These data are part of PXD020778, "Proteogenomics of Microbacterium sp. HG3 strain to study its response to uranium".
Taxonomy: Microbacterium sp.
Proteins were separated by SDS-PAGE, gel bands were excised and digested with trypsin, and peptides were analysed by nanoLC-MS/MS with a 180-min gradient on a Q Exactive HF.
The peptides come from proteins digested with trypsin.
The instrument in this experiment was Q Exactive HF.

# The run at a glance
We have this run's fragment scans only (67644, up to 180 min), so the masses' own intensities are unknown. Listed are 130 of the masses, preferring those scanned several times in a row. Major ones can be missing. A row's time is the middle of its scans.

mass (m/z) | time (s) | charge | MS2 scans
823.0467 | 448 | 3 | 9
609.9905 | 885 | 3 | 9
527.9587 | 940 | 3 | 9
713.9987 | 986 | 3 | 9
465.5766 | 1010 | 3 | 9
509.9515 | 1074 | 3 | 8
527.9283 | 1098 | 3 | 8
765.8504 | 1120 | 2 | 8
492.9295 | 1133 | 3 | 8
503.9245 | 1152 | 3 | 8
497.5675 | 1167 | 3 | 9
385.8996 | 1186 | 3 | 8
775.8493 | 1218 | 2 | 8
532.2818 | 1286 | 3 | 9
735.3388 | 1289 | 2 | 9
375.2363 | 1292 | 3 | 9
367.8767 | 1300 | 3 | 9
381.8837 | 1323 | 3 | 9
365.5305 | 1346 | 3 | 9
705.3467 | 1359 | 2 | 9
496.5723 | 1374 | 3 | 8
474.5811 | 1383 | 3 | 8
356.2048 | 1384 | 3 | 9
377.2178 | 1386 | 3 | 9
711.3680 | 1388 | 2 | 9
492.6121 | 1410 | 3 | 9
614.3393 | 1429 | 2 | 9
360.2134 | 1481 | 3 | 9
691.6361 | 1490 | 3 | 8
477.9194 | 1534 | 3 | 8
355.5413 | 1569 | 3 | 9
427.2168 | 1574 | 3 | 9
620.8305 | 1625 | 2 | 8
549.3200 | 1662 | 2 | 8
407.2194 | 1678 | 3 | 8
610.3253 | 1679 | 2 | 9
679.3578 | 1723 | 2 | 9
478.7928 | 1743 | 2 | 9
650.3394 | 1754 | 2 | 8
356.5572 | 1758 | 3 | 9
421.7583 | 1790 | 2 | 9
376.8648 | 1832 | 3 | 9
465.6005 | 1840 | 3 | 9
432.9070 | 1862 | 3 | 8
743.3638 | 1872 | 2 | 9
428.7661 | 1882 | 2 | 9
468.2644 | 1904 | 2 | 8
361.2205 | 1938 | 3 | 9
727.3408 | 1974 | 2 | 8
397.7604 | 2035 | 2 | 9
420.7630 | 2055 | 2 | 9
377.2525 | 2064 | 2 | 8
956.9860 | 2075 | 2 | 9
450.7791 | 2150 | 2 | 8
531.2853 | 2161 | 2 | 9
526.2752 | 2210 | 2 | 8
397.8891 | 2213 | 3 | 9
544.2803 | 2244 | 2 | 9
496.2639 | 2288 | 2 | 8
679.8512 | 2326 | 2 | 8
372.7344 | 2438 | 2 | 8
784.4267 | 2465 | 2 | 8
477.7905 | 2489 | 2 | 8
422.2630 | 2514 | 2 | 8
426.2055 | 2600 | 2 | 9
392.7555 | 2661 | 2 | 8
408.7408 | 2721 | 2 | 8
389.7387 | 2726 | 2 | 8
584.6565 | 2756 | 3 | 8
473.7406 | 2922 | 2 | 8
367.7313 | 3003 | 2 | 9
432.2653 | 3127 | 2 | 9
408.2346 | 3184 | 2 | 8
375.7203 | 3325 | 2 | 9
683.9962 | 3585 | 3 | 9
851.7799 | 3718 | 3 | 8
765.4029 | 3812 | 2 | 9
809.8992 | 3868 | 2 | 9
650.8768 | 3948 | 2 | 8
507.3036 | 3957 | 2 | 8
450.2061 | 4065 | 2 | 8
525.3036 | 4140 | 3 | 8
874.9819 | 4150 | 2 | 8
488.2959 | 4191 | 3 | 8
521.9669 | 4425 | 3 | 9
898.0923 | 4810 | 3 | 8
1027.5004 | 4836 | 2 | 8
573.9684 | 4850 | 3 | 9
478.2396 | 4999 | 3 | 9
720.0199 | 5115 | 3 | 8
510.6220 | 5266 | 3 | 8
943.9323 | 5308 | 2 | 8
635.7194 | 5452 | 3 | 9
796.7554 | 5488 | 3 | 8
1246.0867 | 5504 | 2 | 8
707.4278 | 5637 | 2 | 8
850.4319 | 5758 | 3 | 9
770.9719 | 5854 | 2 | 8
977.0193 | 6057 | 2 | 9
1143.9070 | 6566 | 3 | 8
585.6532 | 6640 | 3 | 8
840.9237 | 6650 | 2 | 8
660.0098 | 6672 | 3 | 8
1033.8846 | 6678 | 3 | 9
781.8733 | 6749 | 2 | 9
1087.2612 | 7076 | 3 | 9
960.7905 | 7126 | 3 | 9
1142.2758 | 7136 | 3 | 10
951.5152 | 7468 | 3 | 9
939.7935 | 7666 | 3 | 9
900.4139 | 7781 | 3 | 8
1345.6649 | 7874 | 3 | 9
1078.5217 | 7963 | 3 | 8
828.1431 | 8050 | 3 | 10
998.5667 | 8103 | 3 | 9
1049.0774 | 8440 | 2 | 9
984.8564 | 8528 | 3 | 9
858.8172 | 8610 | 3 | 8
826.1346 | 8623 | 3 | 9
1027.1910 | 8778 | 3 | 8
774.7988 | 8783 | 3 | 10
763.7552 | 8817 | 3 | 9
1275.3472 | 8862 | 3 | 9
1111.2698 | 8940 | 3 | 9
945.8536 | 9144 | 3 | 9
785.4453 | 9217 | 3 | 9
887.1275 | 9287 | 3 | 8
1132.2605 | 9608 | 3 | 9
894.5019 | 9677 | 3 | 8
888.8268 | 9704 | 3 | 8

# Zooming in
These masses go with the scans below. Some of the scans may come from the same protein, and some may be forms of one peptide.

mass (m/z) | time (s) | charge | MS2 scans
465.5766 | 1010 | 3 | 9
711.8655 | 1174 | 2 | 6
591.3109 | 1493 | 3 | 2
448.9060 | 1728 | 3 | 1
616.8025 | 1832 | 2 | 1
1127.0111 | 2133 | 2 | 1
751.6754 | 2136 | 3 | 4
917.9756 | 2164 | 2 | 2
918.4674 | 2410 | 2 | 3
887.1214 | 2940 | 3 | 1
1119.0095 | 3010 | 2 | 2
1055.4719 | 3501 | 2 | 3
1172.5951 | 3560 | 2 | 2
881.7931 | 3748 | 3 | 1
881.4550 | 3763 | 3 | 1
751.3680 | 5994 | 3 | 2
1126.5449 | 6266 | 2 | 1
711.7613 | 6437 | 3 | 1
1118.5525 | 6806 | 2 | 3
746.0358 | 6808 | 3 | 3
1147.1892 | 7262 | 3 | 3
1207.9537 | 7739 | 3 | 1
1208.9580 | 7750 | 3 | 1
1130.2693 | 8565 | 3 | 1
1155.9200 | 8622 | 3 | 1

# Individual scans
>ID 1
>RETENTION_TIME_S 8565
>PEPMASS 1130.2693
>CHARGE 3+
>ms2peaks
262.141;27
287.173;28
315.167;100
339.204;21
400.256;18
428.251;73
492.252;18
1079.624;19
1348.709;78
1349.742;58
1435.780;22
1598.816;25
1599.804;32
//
Matched peaks: {"262.14": "y(2)", "287.17": "a(4)", "315.17": "b(4)", "339.20": "IPQ internal", "400.26": "a(5)", "428.25": "b(5)", "492.25": "y(4)", "1348.71": "y(12)", "1598.82": "y(14)"}
Hits:
1) ASGVIPQISIIMGPAAGGAVYSPALTDFVIMVDK	45%
2) ASGVIPQISLIMGPAAGGAVYSPALTDFVIMVDK	15%
3) another sequence or form	40%
Protein: Acyl-CoA carboxylase subunit beta (PWF71_05670, A0AAJ5VDB9, Microbacterium maritypicum), if the peptide is right

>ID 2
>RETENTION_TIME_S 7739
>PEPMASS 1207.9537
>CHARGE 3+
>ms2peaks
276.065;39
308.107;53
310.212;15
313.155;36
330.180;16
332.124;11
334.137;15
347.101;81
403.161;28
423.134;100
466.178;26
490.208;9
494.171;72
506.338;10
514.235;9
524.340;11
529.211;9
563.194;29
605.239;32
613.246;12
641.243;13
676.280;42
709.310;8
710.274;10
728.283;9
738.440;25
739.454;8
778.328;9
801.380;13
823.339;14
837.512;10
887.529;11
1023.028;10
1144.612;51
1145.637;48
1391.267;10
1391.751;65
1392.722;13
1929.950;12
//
Matched peaks: {"308.11": "b(2)", "310.21": "PIV internal", "347.10": "C[Carbamidomethyl]DA internal", "423.13": "b(3)", "466.18": "a(4)", "494.17": "b(4)", "613.25": "a(5)", "641.24": "b(5)", "710.27": "b(6)-H2O", "728.28": "b(6)", "823.34": "b(7)-H2O", "887.53": "y(7)", "1144.61": "y(9)", "1391.27": "y(25)++"}
Hits:
1) FC[Carbamidomethyl]DAFSIPIVTLVDVPGYLPGTDQEWTGVIRR	90%
Protein: Acyl-CoA carboxylase subunit beta (PWF71_05670, A0AAJ5VDB9, Microbacterium maritypicum)

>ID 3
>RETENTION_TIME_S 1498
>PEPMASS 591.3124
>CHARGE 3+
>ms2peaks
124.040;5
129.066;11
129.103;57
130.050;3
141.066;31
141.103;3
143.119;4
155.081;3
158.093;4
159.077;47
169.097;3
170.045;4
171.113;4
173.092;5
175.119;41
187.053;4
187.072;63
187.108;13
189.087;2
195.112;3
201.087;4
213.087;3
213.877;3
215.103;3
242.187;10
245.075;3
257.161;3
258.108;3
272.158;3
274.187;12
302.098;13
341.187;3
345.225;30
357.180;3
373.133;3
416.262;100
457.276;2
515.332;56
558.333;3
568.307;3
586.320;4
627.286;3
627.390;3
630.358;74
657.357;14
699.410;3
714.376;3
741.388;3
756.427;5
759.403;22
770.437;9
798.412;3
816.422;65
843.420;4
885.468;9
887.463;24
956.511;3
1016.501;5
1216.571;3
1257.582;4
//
Matched peaks: {"129.07": "AG internal", "143.12": "VA-CO internal", "158.09": "y(1)-NH3", "159.08": "a(2)", "171.11": "VA internal", "173.09": "AE-CO internal", "175.12": "y(1)", "187.07": "b(2)", "187.11": "DV-CO internal", "201.09": "AE internal", "215.10": "DV internal", "242.19": "IK internal", "245.08": "ED internal", "257.16": "y(2)-NH3", "258.11": "EAG internal", "272.16": "a(3)", "274.19": "y(2)", "302.10": "GED internal", "345.23": "y(3)", "357.18": "DVAA internal", "373.13": "AGED internal", "416.26": "y(4)", "457.28": "KKAE internal", "515.33": "y(5)", "627.39": "b(6)", "630.36": "y(6)", "741.39": "y(7)-H2O", "756.43": "b(7)", "759.40": "y(7)", "798.41": "y(8)-H2O", "816.42": "y(8)", "885.47": "b(8)", "887.46": "y(9)", "956.51": "b(9)", "1016.50": "y(10)", "1216.57": "y(12)"}
Hits:
1) GEIKKAEEAGEDVAAVR	99%
Protein: Acyl-CoA carboxylase subunit beta (PWF71_05670, A0AAJ5VDB9, Microbacterium maritypicum)

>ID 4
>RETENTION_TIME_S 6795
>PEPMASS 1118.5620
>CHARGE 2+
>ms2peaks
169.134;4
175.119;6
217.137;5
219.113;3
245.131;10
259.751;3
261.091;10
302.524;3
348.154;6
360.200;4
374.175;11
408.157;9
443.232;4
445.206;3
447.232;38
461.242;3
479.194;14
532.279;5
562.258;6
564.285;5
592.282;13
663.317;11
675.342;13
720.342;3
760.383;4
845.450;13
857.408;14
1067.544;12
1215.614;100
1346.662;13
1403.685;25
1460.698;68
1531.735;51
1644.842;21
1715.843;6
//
Matched peaks: {"175.12": "y(1)", "217.14": "a(2)", "219.11": "FA internal", "245.13": "b(2)", "261.09": "ME internal", "348.15": "EFA internal", "360.20": "y(4)", "374.18": "b(3)", "408.16": "MEF internal", "447.23": "y(5)", "461.24": "EFAL internal", "479.19": "MEFA internal", "562.26": "y(6)", "564.29": "a(5)", "592.28": "b(5)", "675.34": "y(7)", "845.45": "y(9)", "1215.61": "y(12)", "1346.66": "y(13)", "1403.69": "y(14)", "1460.70": "y(15)", "1531.74": "y(16)", "1644.84": "y(17)", "1715.84": "y(18)"}
Hits:
1) IMEFALAGGMPC[Carbamidomethyl]IGILDSGGAR	60%
2) IMEFAIAGGMPC[Carbamidomethyl]IGILDSGGAR	30%
Protein: Acyl-CoA carboxylase subunit beta (PWF71_05670, A0AAJ5VDB9, Microbacterium maritypicum)

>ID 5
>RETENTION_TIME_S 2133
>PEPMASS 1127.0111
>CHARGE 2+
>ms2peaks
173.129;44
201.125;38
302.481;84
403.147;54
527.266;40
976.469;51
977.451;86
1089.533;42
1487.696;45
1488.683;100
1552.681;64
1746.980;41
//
Matched peaks: {"173.13": "a(2)", "201.13": "b(2)", "403.15": "TGED internal", "527.27": "y(4)", "976.47": "y(9)", "1089.53": "y(10)", "1487.70": "y(14)-CH4SO"}
Hits:
1) TVTGEDVGM[Oxidation]EELGGAYTHNTR	60%
2) another sequence or form	40%
Protein: Acyl-CoA carboxylase subunit beta (PWF71_05670, A0AAJ5VDB9, Microbacterium maritypicum), if the peptide is right

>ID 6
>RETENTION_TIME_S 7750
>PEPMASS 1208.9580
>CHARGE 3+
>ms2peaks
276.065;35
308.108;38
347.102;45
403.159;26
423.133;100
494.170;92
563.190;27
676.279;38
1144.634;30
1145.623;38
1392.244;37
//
Matched peaks: {"276.07": "C[Carbamidomethyl]D internal", "308.11": "b(2)", "347.10": "C[Carbamidomethyl]DA internal", "423.13": "b(3)", "494.17": "b(4)", "1144.63": "y(9)"}
Hits:
1) FC[Carbamidomethyl]DAFSIPIVTLVDVPGYLPGTDQEWTGVIRR via the M+3 peak	60%
2) another sequence or form	40%
Protein: Acyl-CoA carboxylase subunit beta (PWF71_05670, A0AAJ5VDB9, Microbacterium maritypicum), if the peptide is right

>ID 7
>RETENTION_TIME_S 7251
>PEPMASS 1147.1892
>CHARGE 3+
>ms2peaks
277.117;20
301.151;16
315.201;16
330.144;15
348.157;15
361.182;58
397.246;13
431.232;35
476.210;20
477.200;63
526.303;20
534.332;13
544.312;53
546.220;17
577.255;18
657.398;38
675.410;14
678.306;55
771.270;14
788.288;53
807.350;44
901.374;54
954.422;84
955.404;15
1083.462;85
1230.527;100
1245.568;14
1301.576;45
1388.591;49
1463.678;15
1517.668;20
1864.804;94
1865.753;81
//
Matched peaks: {"277.12": "FE internal", "330.14": "PSY-H2O internal", "348.16": "PSY internal", "361.18": "y(3)", "397.25": "b(4)-H2O", "476.21": "y(4)", "477.20": "PSYE internal", "544.31": "b(5)-H2O", "577.26": "y(5)", "657.40": "b(6)-H2O", "675.41": "b(6)", "678.31": "y(6)", "807.35": "y(7)", "954.42": "y(8)", "1083.46": "y(9)", "1230.53": "y(10)", "1245.57": "b(11)-NH3", "1301.58": "y(11)", "1388.59": "y(12)", "1517.67": "y(13)", "1864.80": "y(16)"}
Hits:
1) TLLSFLPDNNM[Oxidation]AELPSYESAFEFETTDADR	90%
Protein: Acyl-CoA carboxylase subunit beta (PWF71_05670, A0AAJ5VDB9, Microbacterium maritypicum)

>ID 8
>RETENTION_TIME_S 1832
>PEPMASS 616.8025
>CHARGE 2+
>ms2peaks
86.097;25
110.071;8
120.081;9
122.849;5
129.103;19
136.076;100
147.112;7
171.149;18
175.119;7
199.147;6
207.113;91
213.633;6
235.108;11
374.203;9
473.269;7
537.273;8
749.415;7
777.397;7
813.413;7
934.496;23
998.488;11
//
Matched peaks: {"86.10": "imm L/I", "129.10": "y(1)-H2O", "136.08": "imm Y", "147.11": "y(1)", "207.11": "a(2)", "235.11": "b(2)", "374.20": "y(4)-CH4SO", "473.27": "y(5)-CH4SO", "537.27": "y(5)", "749.42": "y(7)-CH4SO", "777.40": "b(8)-H2O", "813.41": "y(7)", "934.50": "y(10)-CH4SO", "998.49": "y(10)"}
Hits:
1) AYGGAYIVM[Oxidation]GSK	90%
Protein: Acyl-CoA carboxylase subunit beta (PWF71_05670, A0AAJ5VDB9, Microbacterium maritypicum)

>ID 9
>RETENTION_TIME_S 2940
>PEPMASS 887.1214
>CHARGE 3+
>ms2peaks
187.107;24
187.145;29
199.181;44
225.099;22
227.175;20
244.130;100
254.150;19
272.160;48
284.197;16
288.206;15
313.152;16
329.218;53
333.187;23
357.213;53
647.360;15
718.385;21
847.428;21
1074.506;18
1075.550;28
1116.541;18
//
Matched peaks: {"187.11": "b(2)", "199.18": "II-CO internal", "227.18": "II internal", "244.13": "b(3)", "254.15": "GTL-H2O internal", "272.16": "GTL internal", "284.20": "GII internal", "313.15": "QPS internal", "329.22": "a(4)", "333.19": "y(3)", "357.21": "b(4)", "718.39": "y(7)", "847.43": "y(8)", "1075.55": "y(10)"}
Hits:
1) SVGIIANQPSQM[Oxidation]AGTLN[Deamidated]IEAGEKASR	40%
2) SVGIIANQPSQM[Oxidation]AGTLNIEAGEKASR via the M+1 peak	35%
3) SVGIIAN[Deamidated]QPSQM[Oxidation]AGTLNIEAGEKASR	10%
4) another sequence or form	15%
Protein: Acyl-CoA carboxylase subunit beta (PWF71_05670, A0AAJ5VDB9, Microbacterium maritypicum)

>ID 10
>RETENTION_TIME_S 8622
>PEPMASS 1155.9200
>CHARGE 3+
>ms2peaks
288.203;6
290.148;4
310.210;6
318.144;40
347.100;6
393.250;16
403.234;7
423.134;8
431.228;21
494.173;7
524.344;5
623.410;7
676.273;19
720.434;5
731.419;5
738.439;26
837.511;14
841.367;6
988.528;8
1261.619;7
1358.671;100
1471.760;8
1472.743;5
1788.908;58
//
Compared with scan 2, the neutral mass is about 156.10 Da lighter. Recurring here: scan 2's b(3) and b(4). Shifted by that mass: that scan's y(7) to 731.42 (y(6) here), y(9) to 988.53 (y(8) here).
Matched peaks: {"288.20": "y(2)", "318.14": "PGY internal", "423.13": "b(3)", "431.23": "PGYL internal", "494.17": "b(4)", "524.34": "PIVTL internal", "623.41": "PIVTLV internal", "731.42": "y(6)", "841.37": "b(7)", "988.53": "y(8)", "1261.62": "y(11)", "1358.67": "y(12)", "1471.76": "y(13)", "1788.91": "y(16)"}
Hits:
1) FC[Carbamidomethyl]DAFSIPIVTLVDVPGYLPGTDQEWTGVIR	90%
Protein: Acyl-CoA carboxylase subunit beta (PWF71_05670, A0AAJ5VDB9, Microbacterium maritypicum)

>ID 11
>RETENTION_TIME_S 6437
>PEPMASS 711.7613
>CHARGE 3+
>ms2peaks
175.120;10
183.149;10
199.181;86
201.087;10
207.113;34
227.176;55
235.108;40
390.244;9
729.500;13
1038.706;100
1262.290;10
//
Matched peaks: {"199.18": "a(2)", "201.09": "AE internal", "207.11": "YA-CO internal", "227.18": "b(2)", "235.11": "YA internal", "390.24": "b(3)", "729.50": "y(6)", "1038.71": "y(9)"}
Hits:
1) LLYAYAEATVPLVTVILRK	60%
2) another sequence or form	40%
Protein: Acyl-CoA carboxylase subunit beta (PWF71_05670, A0AAJ5VDB9, Microbacterium maritypicum), if the peptide is right

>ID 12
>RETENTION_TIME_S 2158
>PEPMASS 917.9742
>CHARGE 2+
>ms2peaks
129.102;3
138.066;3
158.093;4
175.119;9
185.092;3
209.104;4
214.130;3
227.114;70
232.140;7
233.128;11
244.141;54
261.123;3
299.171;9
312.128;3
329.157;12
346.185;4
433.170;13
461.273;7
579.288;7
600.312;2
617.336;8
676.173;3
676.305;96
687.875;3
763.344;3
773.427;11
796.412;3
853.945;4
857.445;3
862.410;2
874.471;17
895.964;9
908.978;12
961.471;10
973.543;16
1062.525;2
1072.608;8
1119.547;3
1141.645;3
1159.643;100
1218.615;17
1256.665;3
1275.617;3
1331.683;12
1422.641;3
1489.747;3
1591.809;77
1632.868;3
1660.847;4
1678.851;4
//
Matched peaks: {"158.09": "y(1)-NH3", "175.12": "y(1)", "214.13": "y(2)-H2O", "227.11": "b(2)-NH3", "232.14": "y(2)", "233.13": "PY-CO internal", "244.14": "b(2)", "261.12": "PY internal", "329.16": "y(3)-NH3", "346.19": "y(3)", "433.17": "PYGD internal", "600.31": "y(6)-NH3", "617.34": "y(6)", "676.31": "b(6)", "763.34": "b(7)", "773.43": "y(8)", "796.41": "y(16)++", "857.45": "y(9)-NH3", "862.41": "b(8)", "874.47": "y(9)", "908.98": "precursor-H2O++", "961.47": "b(9)", "973.54": "y(10)", "1062.53": "b(10)", "1072.61": "y(11)", "1119.55": "b(11)", "1141.65": "y(12)-H2O", "1159.64": "y(12)", "1218.62": "b(12)", "1256.67": "y(13)-H2O", "1275.62": "b(13)", "1331.68": "y(14)", "1489.75": "b(15)", "1591.81": "y(16)", "1660.85": "b(17)"}
Hits:
1) SRPYGDSVVTGVGTINGR	99%
Protein: Acyl-CoA carboxylase subunit beta (PWF71_05670, A0AAJ5VDB9, Microbacterium maritypicum)

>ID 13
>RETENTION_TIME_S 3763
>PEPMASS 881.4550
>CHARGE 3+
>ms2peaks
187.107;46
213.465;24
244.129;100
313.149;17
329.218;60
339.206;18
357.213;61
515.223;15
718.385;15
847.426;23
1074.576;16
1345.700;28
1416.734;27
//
Matched peaks: {"187.11": "b(2)", "244.13": "b(3)", "313.15": "QPS internal", "329.22": "a(4)", "339.21": "b(4)-H2O", "357.21": "b(4)", "718.39": "y(7)", "847.43": "y(8)", "1345.70": "y(13)", "1416.73": "y(14)"}
Hits:
1) SVGIIANQPSQMAGTLNIEAGEKASR	90%
Protein: Acyl-CoA carboxylase subunit beta (PWF71_05670, A0AAJ5VDB9, Microbacterium maritypicum)

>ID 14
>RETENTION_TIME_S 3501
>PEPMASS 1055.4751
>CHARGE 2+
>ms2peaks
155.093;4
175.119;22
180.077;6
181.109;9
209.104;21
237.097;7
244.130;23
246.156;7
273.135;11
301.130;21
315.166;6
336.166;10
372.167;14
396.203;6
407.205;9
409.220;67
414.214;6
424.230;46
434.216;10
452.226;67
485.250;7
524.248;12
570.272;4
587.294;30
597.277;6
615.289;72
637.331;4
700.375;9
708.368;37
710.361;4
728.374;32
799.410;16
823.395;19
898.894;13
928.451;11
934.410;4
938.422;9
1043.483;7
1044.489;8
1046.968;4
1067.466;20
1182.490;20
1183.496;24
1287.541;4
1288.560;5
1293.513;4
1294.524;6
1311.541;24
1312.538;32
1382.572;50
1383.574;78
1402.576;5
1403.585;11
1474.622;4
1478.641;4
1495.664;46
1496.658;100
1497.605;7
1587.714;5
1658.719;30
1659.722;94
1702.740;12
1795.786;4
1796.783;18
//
Matched peaks: {"175.12": "y(1)", "181.11": "AH-CO internal", "209.10": "AH internal", "244.13": "b(3)", "246.16": "y(2)", "273.14": "HY-CO internal", "301.13": "HY internal", "315.17": "b(4)", "372.17": "AHY internal", "409.22": "y(3)", "414.21": "HYL internal", "424.23": "a(5)", "434.22": "b(5)-H2O", "452.23": "b(5)", "485.25": "AHYL internal", "524.25": "y(4)", "587.29": "a(6)", "597.28": "b(6)-H2O", "615.29": "b(6)", "637.33": "y(5)", "700.38": "a(7)", "708.37": "y(6)", "710.36": "b(7)-H2O", "728.37": "b(7)", "799.41": "b(8)", "823.40": "y(7)", "928.45": "b(9)", "938.42": "y(8)", "1043.48": "b(10)", "1044.49": "b(10) isotope", "1046.97": "precursor-NH3++", "1067.47": "y(9)", "1182.49": "y(10)", "1183.50": "y(10) isotope", "1287.54": "b(12)", "1293.51": "y(11)-H2O", "1294.52": "y(11)-H2O isotope", "1311.54": "y(11)", "1312.54": "y(11) isotope", "1382.57": "y(12)", "1383.57": "y(12) isotope", "1402.58": "b(13)", "1478.64": "y(13)-NH3", "1495.66": "y(13)", "1658.72": "y(14)", "1795.79": "y(15)"}
Hits:
1) SGVAHYLAEDEDDAIDYAR	99%
Protein: Acyl-CoA carboxylase subunit beta (PWF71_05670, A0AAJ5VDB9, Microbacterium maritypicum)

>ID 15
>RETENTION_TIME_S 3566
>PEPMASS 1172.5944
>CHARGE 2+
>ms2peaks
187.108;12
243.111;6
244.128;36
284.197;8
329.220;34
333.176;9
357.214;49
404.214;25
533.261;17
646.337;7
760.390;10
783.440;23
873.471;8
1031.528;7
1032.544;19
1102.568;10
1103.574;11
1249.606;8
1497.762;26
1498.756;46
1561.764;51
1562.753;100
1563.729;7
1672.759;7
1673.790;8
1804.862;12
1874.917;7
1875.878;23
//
Against scan 13, the neutral mass is about 298.17 Da lighter. The peaks in common include scan 13's b(2), b(3) and b(4).
Matched peaks: {"187.11": "b(2)", "243.11": "NQ internal", "244.13": "b(3)", "284.20": "GII internal", "329.22": "a(4)", "333.18": "y(3)", "357.21": "b(4)", "404.21": "y(4)", "533.26": "y(5)", "646.34": "y(6)", "760.39": "y(7)", "783.44": "b(8)", "873.47": "y(8)", "1031.53": "y(10)", "1102.57": "y(11)", "1103.57": "y(11) isotope", "1249.61": "y(12)", "1497.76": "y(15)-CH4SO", "1498.76": "y(15)-CH4SO isotope", "1561.76": "y(15)", "1672.76": "y(16)-NH3", "1874.92": "y(18)"}
Hits:
1) SVGIIANQPSQM[Oxidation]AGTLNIEAGEK	99%
Protein: Acyl-CoA carboxylase subunit beta (PWF71_05670, A0AAJ5VDB9, Microbacterium maritypicum)

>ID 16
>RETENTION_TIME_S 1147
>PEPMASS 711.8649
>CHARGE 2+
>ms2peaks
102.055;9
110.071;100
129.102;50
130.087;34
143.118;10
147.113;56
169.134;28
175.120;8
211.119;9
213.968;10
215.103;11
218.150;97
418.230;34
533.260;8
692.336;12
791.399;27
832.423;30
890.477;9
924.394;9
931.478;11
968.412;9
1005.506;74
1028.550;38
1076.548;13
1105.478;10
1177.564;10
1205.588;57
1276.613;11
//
Matched peaks: {"102.06": "imm E", "129.10": "y(1)-H2O", "130.09": "y(1)-NH3", "147.11": "y(1)", "211.12": "b(2)-NH3", "215.10": "VD internal", "218.15": "y(2)", "418.23": "y(4)", "533.26": "y(5)", "692.34": "b(6)", "791.40": "b(7)", "890.48": "b(8)", "931.48": "y(9)", "1005.51": "b(9)", "1076.55": "b(10)", "1177.56": "y(11)-H2O", "1205.59": "b(11)", "1276.61": "b(12)"}
Hits:
1) ARYTEAVVDAEAK	99%
Protein: Acyl-CoA carboxylase subunit beta (PWF71_05670, A0AAJ5VDB9, Microbacterium maritypicum)

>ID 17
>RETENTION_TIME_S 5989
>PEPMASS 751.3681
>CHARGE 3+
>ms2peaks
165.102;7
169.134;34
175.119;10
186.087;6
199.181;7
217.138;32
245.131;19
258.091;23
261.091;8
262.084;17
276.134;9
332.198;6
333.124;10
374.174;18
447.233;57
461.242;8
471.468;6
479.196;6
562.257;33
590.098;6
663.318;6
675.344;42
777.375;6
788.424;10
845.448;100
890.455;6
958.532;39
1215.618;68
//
Matched peaks: {"175.12": "y(1)", "186.09": "AGG internal", "217.14": "a(2)", "245.13": "b(2)", "258.09": "PC[Carbamidomethyl] internal", "261.09": "ME internal", "262.08": "GGM[Oxidation] internal", "332.20": "FAL internal", "333.12": "AGGM[Oxidation] internal", "374.17": "b(3)", "447.23": "y(5)", "461.24": "EFAL internal", "479.20": "MEFA internal", "562.26": "y(6)", "675.34": "y(7)", "788.42": "y(8)", "845.45": "y(9)", "890.46": "b(9)", "958.53": "y(10)", "1215.62": "y(12)"}
Hits:
1) IMEFALAGGM[Oxidation]PC[Carbamidomethyl]IGILDSGGAR	50%
2) IMEFAIAGGM[Oxidation]PC[Carbamidomethyl]IGILDSGGAR	50%
Protein: Acyl-CoA carboxylase subunit beta (PWF71_05670, A0AAJ5VDB9, Microbacterium maritypicum)

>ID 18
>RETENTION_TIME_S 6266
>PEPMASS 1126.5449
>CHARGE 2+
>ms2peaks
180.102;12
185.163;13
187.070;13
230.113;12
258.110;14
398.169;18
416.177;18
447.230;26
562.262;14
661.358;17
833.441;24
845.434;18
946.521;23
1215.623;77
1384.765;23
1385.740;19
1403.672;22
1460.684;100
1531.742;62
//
Matched peaks: {"447.23": "y(5)", "562.26": "y(6)", "845.43": "y(9)", "1215.62": "y(12)", "1403.67": "y(14)", "1460.68": "y(15)", "1531.74": "y(16)"}
Hits:
1) IM[Oxidation]EFALAGGMPC[Carbamidomethyl]IGILDSGGAR	45%
2) IM[Oxidation]EFAIAGGMPC[Carbamidomethyl]IGILDSGGAR	45%
Protein: Acyl-CoA carboxylase subunit beta (PWF71_05670, A0AAJ5VDB9, Microbacterium maritypicum)

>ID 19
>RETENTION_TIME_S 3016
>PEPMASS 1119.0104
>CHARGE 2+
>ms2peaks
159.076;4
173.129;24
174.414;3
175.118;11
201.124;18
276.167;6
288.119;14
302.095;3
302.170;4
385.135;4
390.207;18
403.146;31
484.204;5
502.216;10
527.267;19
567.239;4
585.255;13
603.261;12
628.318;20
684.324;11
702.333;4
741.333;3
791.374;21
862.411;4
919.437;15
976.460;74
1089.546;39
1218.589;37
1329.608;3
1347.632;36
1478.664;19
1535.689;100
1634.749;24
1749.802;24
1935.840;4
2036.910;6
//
Matched peaks: {"159.08": "TG internal", "173.13": "a(2)", "175.12": "y(1)", "201.12": "b(2)", "276.17": "y(2)", "288.12": "TGE internal", "302.17": "b(3)", "390.21": "y(3)", "403.15": "TGED internal", "527.27": "y(4)", "585.26": "b(6)-H2O", "603.26": "b(6)", "628.32": "y(5)", "684.32": "b(7)-H2O", "702.33": "b(7)", "741.33": "b(8)-H2O", "791.37": "y(6)", "862.41": "y(7)", "919.44": "y(8)", "976.46": "y(9)", "1089.55": "y(10)", "1218.59": "y(11)", "1329.61": "y(12)-H2O", "1347.63": "y(12)", "1478.66": "y(13)", "1535.69": "y(14)", "1634.75": "y(15)", "1749.80": "y(16)", "1935.84": "y(18)", "2036.91": "y(19)"}
Hits:
1) TVTGEDVGMEELGGAYTHNTR	99%
Protein: Acyl-CoA carboxylase subunit beta (PWF71_05670, A0AAJ5VDB9, Microbacterium maritypicum)

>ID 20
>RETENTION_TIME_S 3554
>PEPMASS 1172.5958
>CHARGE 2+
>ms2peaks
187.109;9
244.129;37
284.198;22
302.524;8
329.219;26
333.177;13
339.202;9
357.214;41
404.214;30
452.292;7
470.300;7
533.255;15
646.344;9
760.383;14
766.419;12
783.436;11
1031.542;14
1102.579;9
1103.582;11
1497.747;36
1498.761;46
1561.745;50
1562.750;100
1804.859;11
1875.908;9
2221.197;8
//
The same precursor as scan 15 and at about the same time. Shared peaks include scan 15's y(3), y(4), y(5), y(6), y(7), y(10), y(11) and y(15).
Matched peaks: {"187.11": "b(2)", "244.13": "b(3)", "284.20": "GII internal", "329.22": "a(4)", "333.18": "y(3)", "339.20": "b(4)-H2O", "357.21": "b(4)", "404.21": "y(4)", "452.29": "b(5)-H2O", "470.30": "b(5)", "533.26": "y(5)", "646.34": "y(6)", "760.38": "y(7)", "766.42": "b(8)-NH3", "783.44": "b(8)", "1031.54": "y(10)", "1102.58": "y(11)", "1103.58": "y(11) isotope", "1497.75": "y(15)-CH4SO", "1498.76": "y(15)-CH4SO isotope", "1561.75": "y(15)"}
Hits:
1) SVGIIANQPSQM[Oxidation]AGTLNIEAGEK	99%
Protein: Acyl-CoA carboxylase subunit beta (PWF71_05670, A0AAJ5VDB9, Microbacterium maritypicum)

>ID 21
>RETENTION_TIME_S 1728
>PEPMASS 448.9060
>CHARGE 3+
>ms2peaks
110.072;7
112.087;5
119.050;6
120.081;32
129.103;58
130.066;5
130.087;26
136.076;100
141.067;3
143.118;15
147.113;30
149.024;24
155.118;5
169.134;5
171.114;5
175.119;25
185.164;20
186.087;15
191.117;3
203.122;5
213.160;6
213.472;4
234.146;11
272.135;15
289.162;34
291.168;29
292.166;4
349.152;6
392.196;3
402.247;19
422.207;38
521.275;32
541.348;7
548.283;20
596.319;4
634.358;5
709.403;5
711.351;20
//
Matched peaks: {"129.10": "y(1)-H2O", "130.09": "y(1)-NH3", "136.08": "imm Y", "147.11": "y(1)", "185.16": "IV-CO internal", "186.09": "GGA internal", "213.16": "IV internal", "234.15": "y(2)", "291.17": "y(3)", "349.15": "AYGG internal", "422.21": "y(4)", "521.28": "y(5)", "548.28": "b(6)", "634.36": "y(6)", "711.35": "b(7)"}
Hits:
1) KAYGGAYIVMGSK	99%
Protein: Acyl-CoA carboxylase subunit beta (PWF71_05670, A0AAJ5VDB9, Microbacterium maritypicum)

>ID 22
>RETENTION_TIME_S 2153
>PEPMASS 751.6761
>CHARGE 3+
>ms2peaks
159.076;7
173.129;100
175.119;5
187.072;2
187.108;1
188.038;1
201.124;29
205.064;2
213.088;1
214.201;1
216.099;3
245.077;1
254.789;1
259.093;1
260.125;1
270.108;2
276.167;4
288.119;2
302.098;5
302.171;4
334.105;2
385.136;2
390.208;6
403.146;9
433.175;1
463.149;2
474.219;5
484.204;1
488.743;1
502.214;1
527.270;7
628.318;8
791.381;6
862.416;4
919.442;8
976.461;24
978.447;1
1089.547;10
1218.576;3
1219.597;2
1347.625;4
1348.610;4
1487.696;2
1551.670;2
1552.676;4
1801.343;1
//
Relative to scan 19, this peptide measures about 16.00 Da heavier. The peaks in common include that scan's y(5), y(6), y(7), y(8), y(9), y(10), y(11) and y(12). Shifted by that mass: scan 19's y(14) to 1551.67.
Matched peaks: {"159.08": "TG internal", "173.13": "a(2)", "175.12": "y(1)", "187.07": "GE internal", "201.12": "b(2)", "205.06": "GM[Oxidation] internal", "216.10": "NT internal", "245.08": "ED internal", "259.09": "EE internal", "270.11": "TGE-H2O internal", "276.17": "y(2)", "288.12": "TGE internal", "302.10": "GED internal", "302.17": "b(3)", "334.11": "GM[Oxidation]E internal", "390.21": "y(3)", "403.15": "TGED internal", "433.18": "VGM[Oxidation]E internal", "463.15": "GM[Oxidation]EE internal", "527.27": "y(4)", "628.32": "y(5)", "791.38": "y(6)", "862.42": "y(7)", "919.44": "y(8)", "976.46": "y(9)", "1089.55": "y(10)", "1218.58": "y(11)", "1347.63": "y(12)", "1487.70": "y(14)-CH4SO", "1551.67": "y(14)"}
Hits:
1) TVTGEDVGM[Oxidation]EELGGAYTHNTR	99%
Protein: Acyl-CoA carboxylase subunit beta (PWF71_05670, A0AAJ5VDB9, Microbacterium maritypicum)

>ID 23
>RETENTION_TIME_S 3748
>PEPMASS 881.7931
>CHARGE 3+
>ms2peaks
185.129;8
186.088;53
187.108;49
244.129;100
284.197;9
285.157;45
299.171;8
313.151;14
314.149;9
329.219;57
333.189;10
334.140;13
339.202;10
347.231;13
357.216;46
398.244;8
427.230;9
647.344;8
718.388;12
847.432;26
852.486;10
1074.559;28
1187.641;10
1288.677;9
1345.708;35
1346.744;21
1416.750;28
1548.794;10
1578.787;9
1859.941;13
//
Matched peaks: {"185.13": "IA internal", "186.09": "AN internal", "187.11": "b(2)", "244.13": "b(3)", "284.20": "GII internal", "299.17": "IAN internal", "313.15": "QPS internal", "314.15": "ANQ internal", "329.22": "a(4)", "333.19": "y(3)", "339.20": "b(4)-H2O", "357.22": "b(4)", "427.23": "IANQ internal", "647.34": "y(6)", "718.39": "y(7)", "847.43": "y(8)", "1074.56": "y(10)", "1187.64": "y(11)", "1288.68": "y(12)", "1345.71": "y(13)", "1416.75": "y(14)", "1859.94": "y(18)"}
Hits:
1) SVGIIANQPSQMAGTLNIEAGEKASR via the M+1 peak	95%
Protein: Acyl-CoA carboxylase subunit beta (PWF71_05670, A0AAJ5VDB9, Microbacterium maritypicum)

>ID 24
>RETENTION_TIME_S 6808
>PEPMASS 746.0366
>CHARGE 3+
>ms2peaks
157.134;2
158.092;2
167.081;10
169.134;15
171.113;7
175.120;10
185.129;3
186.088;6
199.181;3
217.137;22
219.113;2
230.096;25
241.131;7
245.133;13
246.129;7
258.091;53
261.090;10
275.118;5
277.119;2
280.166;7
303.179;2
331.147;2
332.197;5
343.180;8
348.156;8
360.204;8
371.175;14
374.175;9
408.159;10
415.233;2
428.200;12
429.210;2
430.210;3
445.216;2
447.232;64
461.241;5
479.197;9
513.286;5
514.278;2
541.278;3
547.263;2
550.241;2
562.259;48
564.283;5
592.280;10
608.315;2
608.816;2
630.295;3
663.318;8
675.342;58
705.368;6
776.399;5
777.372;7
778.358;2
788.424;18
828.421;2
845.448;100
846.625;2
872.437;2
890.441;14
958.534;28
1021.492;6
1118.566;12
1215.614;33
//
Matched peaks: {"157.13": "AL-CO internal", "158.09": "y(1)-NH3", "171.11": "IG internal", "175.12": "y(1)", "185.13": "AL internal", "186.09": "AGG internal", "217.14": "a(2)", "219.11": "FA internal", "230.10": "PC[Carbamidomethyl]-CO internal", "245.13": "b(2)", "258.09": "PC[Carbamidomethyl] internal", "261.09": "ME internal", "277.12": "EF internal", "303.18": "y(3)", "331.15": "C[Carbamidomethyl]IG internal", "332.20": "FAL internal", "348.16": "EFA internal", "360.20": "y(4)", "371.18": "PC[Carbamidomethyl]I internal", "374.18": "b(3)", "408.16": "MEF internal", "428.20": "PC[Carbamidomethyl]IG internal", "430.21": "y(5)-NH3", "447.23": "y(5)", "461.24": "EFAL internal", "479.20": "MEFA internal", "541.28": "PC[Carbamidomethyl]IGI internal", "562.26": "y(6)", "564.28": "a(5)", "592.28": "b(5)", "608.32": "y(12)++", "608.82": "y(12)++ isotope", "675.34": "y(7)", "705.37": "b(6)", "776.40": "b(7)", "788.42": "y(8)", "828.42": "y(9)-NH3", "845.45": "y(9)", "872.44": "b(9)-H2O", "890.44": "b(9)", "958.53": "y(10)", "1021.49": "b(10)", "1118.57": "y(11)", "1215.61": "y(12)"}
Hits:
1) IMEFALAGGMPC[Carbamidomethyl]IGILDSGGAR	50%
2) IMEFAIAGGMPC[Carbamidomethyl]IGILDSGGAR	50%
Protein: Acyl-CoA carboxylase subunit beta (PWF71_05670, A0AAJ5VDB9, Microbacterium maritypicum)

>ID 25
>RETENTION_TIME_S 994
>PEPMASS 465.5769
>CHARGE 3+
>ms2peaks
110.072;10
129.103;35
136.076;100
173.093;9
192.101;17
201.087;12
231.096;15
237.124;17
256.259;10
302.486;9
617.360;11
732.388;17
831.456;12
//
Matched peaks: {"129.10": "y(1)-H2O", "136.08": "imm Y", "173.09": "EA-CO internal", "201.09": "EA internal", "231.10": "TE internal", "237.12": "a(2)", "617.36": "y(6)", "732.39": "y(7)", "831.46": "y(8)"}
Hits:
1) YTEAVVDAEAKAK	90%
Protein: Acyl-CoA carboxylase subunit beta (PWF71_05670, A0AAJ5VDB9, Microbacterium maritypicum)

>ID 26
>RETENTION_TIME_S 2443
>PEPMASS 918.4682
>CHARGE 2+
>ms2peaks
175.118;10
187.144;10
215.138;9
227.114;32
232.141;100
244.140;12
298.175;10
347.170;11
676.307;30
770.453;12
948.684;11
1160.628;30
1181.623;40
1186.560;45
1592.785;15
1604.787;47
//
Relative to scan 12, this peptide measures about 0.99 Da heavier. Shared peaks include that scan's b(2), b(6), y(1) and y(2). Shifted by that mass: that scan's y(3) to 347.17, y(12) to 1160.63, y(16) to 1592.79.
Matched peaks: {"175.12": "y(1)", "187.14": "TI-CO internal", "215.14": "TI internal", "227.11": "b(2)-NH3", "232.14": "y(2)", "244.14": "b(2)", "347.17": "y(3)", "676.31": "b(6)", "1160.63": "y(12)", "1592.79": "y(16)", "1604.79": "b(16)"}
Hits:
1) SRPYGDSVVTGVGTIN[Deamidated]GR	90%
Protein: Acyl-CoA carboxylase subunit beta (PWF71_05670, A0AAJ5VDB9, Microbacterium maritypicum)

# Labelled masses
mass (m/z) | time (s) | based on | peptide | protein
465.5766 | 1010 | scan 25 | YTEAVVDAEAKAK | Acyl-CoA carboxylase subunit beta (A0AAJ5VDB9)
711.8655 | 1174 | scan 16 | ARYTEAVVDAEAK | Acyl-CoA carboxylase subunit beta (A0AAJ5VDB9)
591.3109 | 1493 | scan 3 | GEIKKAEEAGEDVAAVR | Acyl-CoA carboxylase subunit beta (A0AAJ5VDB9)
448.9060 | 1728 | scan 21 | KAYGGAYIVMGSK | Acyl-CoA carboxylase subunit beta (A0AAJ5VDB9)
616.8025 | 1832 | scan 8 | AYGGAYIVM[Oxidation]GSK | Acyl-CoA carboxylase subunit beta (A0AAJ5VDB9)
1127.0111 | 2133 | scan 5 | TVTGEDVGM[Oxidation]EELGGAYTHNTR (uncertain) | Acyl-CoA carboxylase subunit beta (A0AAJ5VDB9), if the peptide is right
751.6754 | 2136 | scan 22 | TVTGEDVGM[Oxidation]EELGGAYTHNTR | Acyl-CoA carboxylase subunit beta (A0AAJ5VDB9)
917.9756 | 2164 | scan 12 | SRPYGDSVVTGVGTINGR | Acyl-CoA carboxylase subunit beta (A0AAJ5VDB9)
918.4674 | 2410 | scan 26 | SRPYGDSVVTGVGTIN[Deamidated]GR | Acyl-CoA carboxylase subunit beta (A0AAJ5VDB9)
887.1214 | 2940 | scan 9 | SVGIIANQPSQM[Oxidation]AGTLN[Deamidated]IEAGEKASR (uncertain) | Acyl-CoA carboxylase subunit beta (A0AAJ5VDB9)
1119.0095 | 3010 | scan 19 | TVTGEDVGMEELGGAYTHNTR | Acyl-CoA carboxylase subunit beta (A0AAJ5VDB9)
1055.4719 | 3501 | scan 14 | SGVAHYLAEDEDDAIDYAR | Acyl-CoA carboxylase subunit beta (A0AAJ5VDB9)
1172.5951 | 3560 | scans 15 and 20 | SVGIIANQPSQM[Oxidation]AGTLNIEAGEK | Acyl-CoA carboxylase subunit beta (A0AAJ5VDB9)
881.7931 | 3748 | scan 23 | SVGIIANQPSQMAGTLNIEAGEKASR via the M+1 peak | Acyl-CoA carboxylase subunit beta (A0AAJ5VDB9)
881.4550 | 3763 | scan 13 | SVGIIANQPSQMAGTLNIEAGEKASR | Acyl-CoA carboxylase subunit beta (A0AAJ5VDB9)
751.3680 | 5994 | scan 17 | IMEFALAGGM[Oxidation]PC[Carbamidomethyl]IGILDSGGAR (I or L uncertain) | Acyl-CoA carboxylase subunit beta (A0AAJ5VDB9)
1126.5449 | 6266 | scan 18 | IM[Oxidation]EFALAGGMPC[Carbamidomethyl]IGILDSGGAR (I or L uncertain) | Acyl-CoA carboxylase subunit beta (A0AAJ5VDB9)
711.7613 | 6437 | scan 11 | LLYAYAEATVPLVTVILRK (uncertain) | Acyl-CoA carboxylase subunit beta (A0AAJ5VDB9), if the peptide is right
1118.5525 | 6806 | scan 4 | IMEFALAGGMPC[Carbamidomethyl]IGILDSGGAR (I or L uncertain) | Acyl-CoA carboxylase subunit beta (A0AAJ5VDB9)
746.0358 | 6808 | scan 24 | IMEFALAGGMPC[Carbamidomethyl]IGILDSGGAR (I or L uncertain) | Acyl-CoA carboxylase subunit beta (A0AAJ5VDB9)
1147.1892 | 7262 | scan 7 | TLLSFLPDNNM[Oxidation]AELPSYESAFEFETTDADR | Acyl-CoA carboxylase subunit beta (A0AAJ5VDB9)
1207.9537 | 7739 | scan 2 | FC[Carbamidomethyl]DAFSIPIVTLVDVPGYLPGTDQEWTGVIRR | Acyl-CoA carboxylase subunit beta (A0AAJ5VDB9)
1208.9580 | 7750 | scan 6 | FC[Carbamidomethyl]DAFSIPIVTLVDVPGYLPGTDQEWTGVIRR via the M+3 peak (uncertain) | Acyl-CoA carboxylase subunit beta (A0AAJ5VDB9), if the peptide is right
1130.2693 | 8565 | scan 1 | ASGVIPQISIIMGPAAGGAVYSPALTDFVIMVDK (only a guess) | Acyl-CoA carboxylase subunit beta (A0AAJ5VDB9), if the peptide is right
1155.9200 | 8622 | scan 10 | FC[Carbamidomethyl]DAFSIPIVTLVDVPGYLPGTDQEWTGVIR | Acyl-CoA carboxylase subunit beta (A0AAJ5VDB9)

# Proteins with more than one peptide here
- Scans 2, 3, 4, 7, 8, 9, 10, 12, 13, 14, 15, 16, 17, 18, 19, 20, 21, 22, 23, 24, 25 and 26: 14 peptides of Acyl-CoA carboxylase subunit beta (PWF71_05670, A0AAJ5VDB9, Microbacterium maritypicum). These scans cover residues 22-36, 79-96, 123-144, 212-281, 332-357, 361-392, 414-426 and 456-472 of its 532 residues. Scans 1, 5, 6 and 11 may belong here too.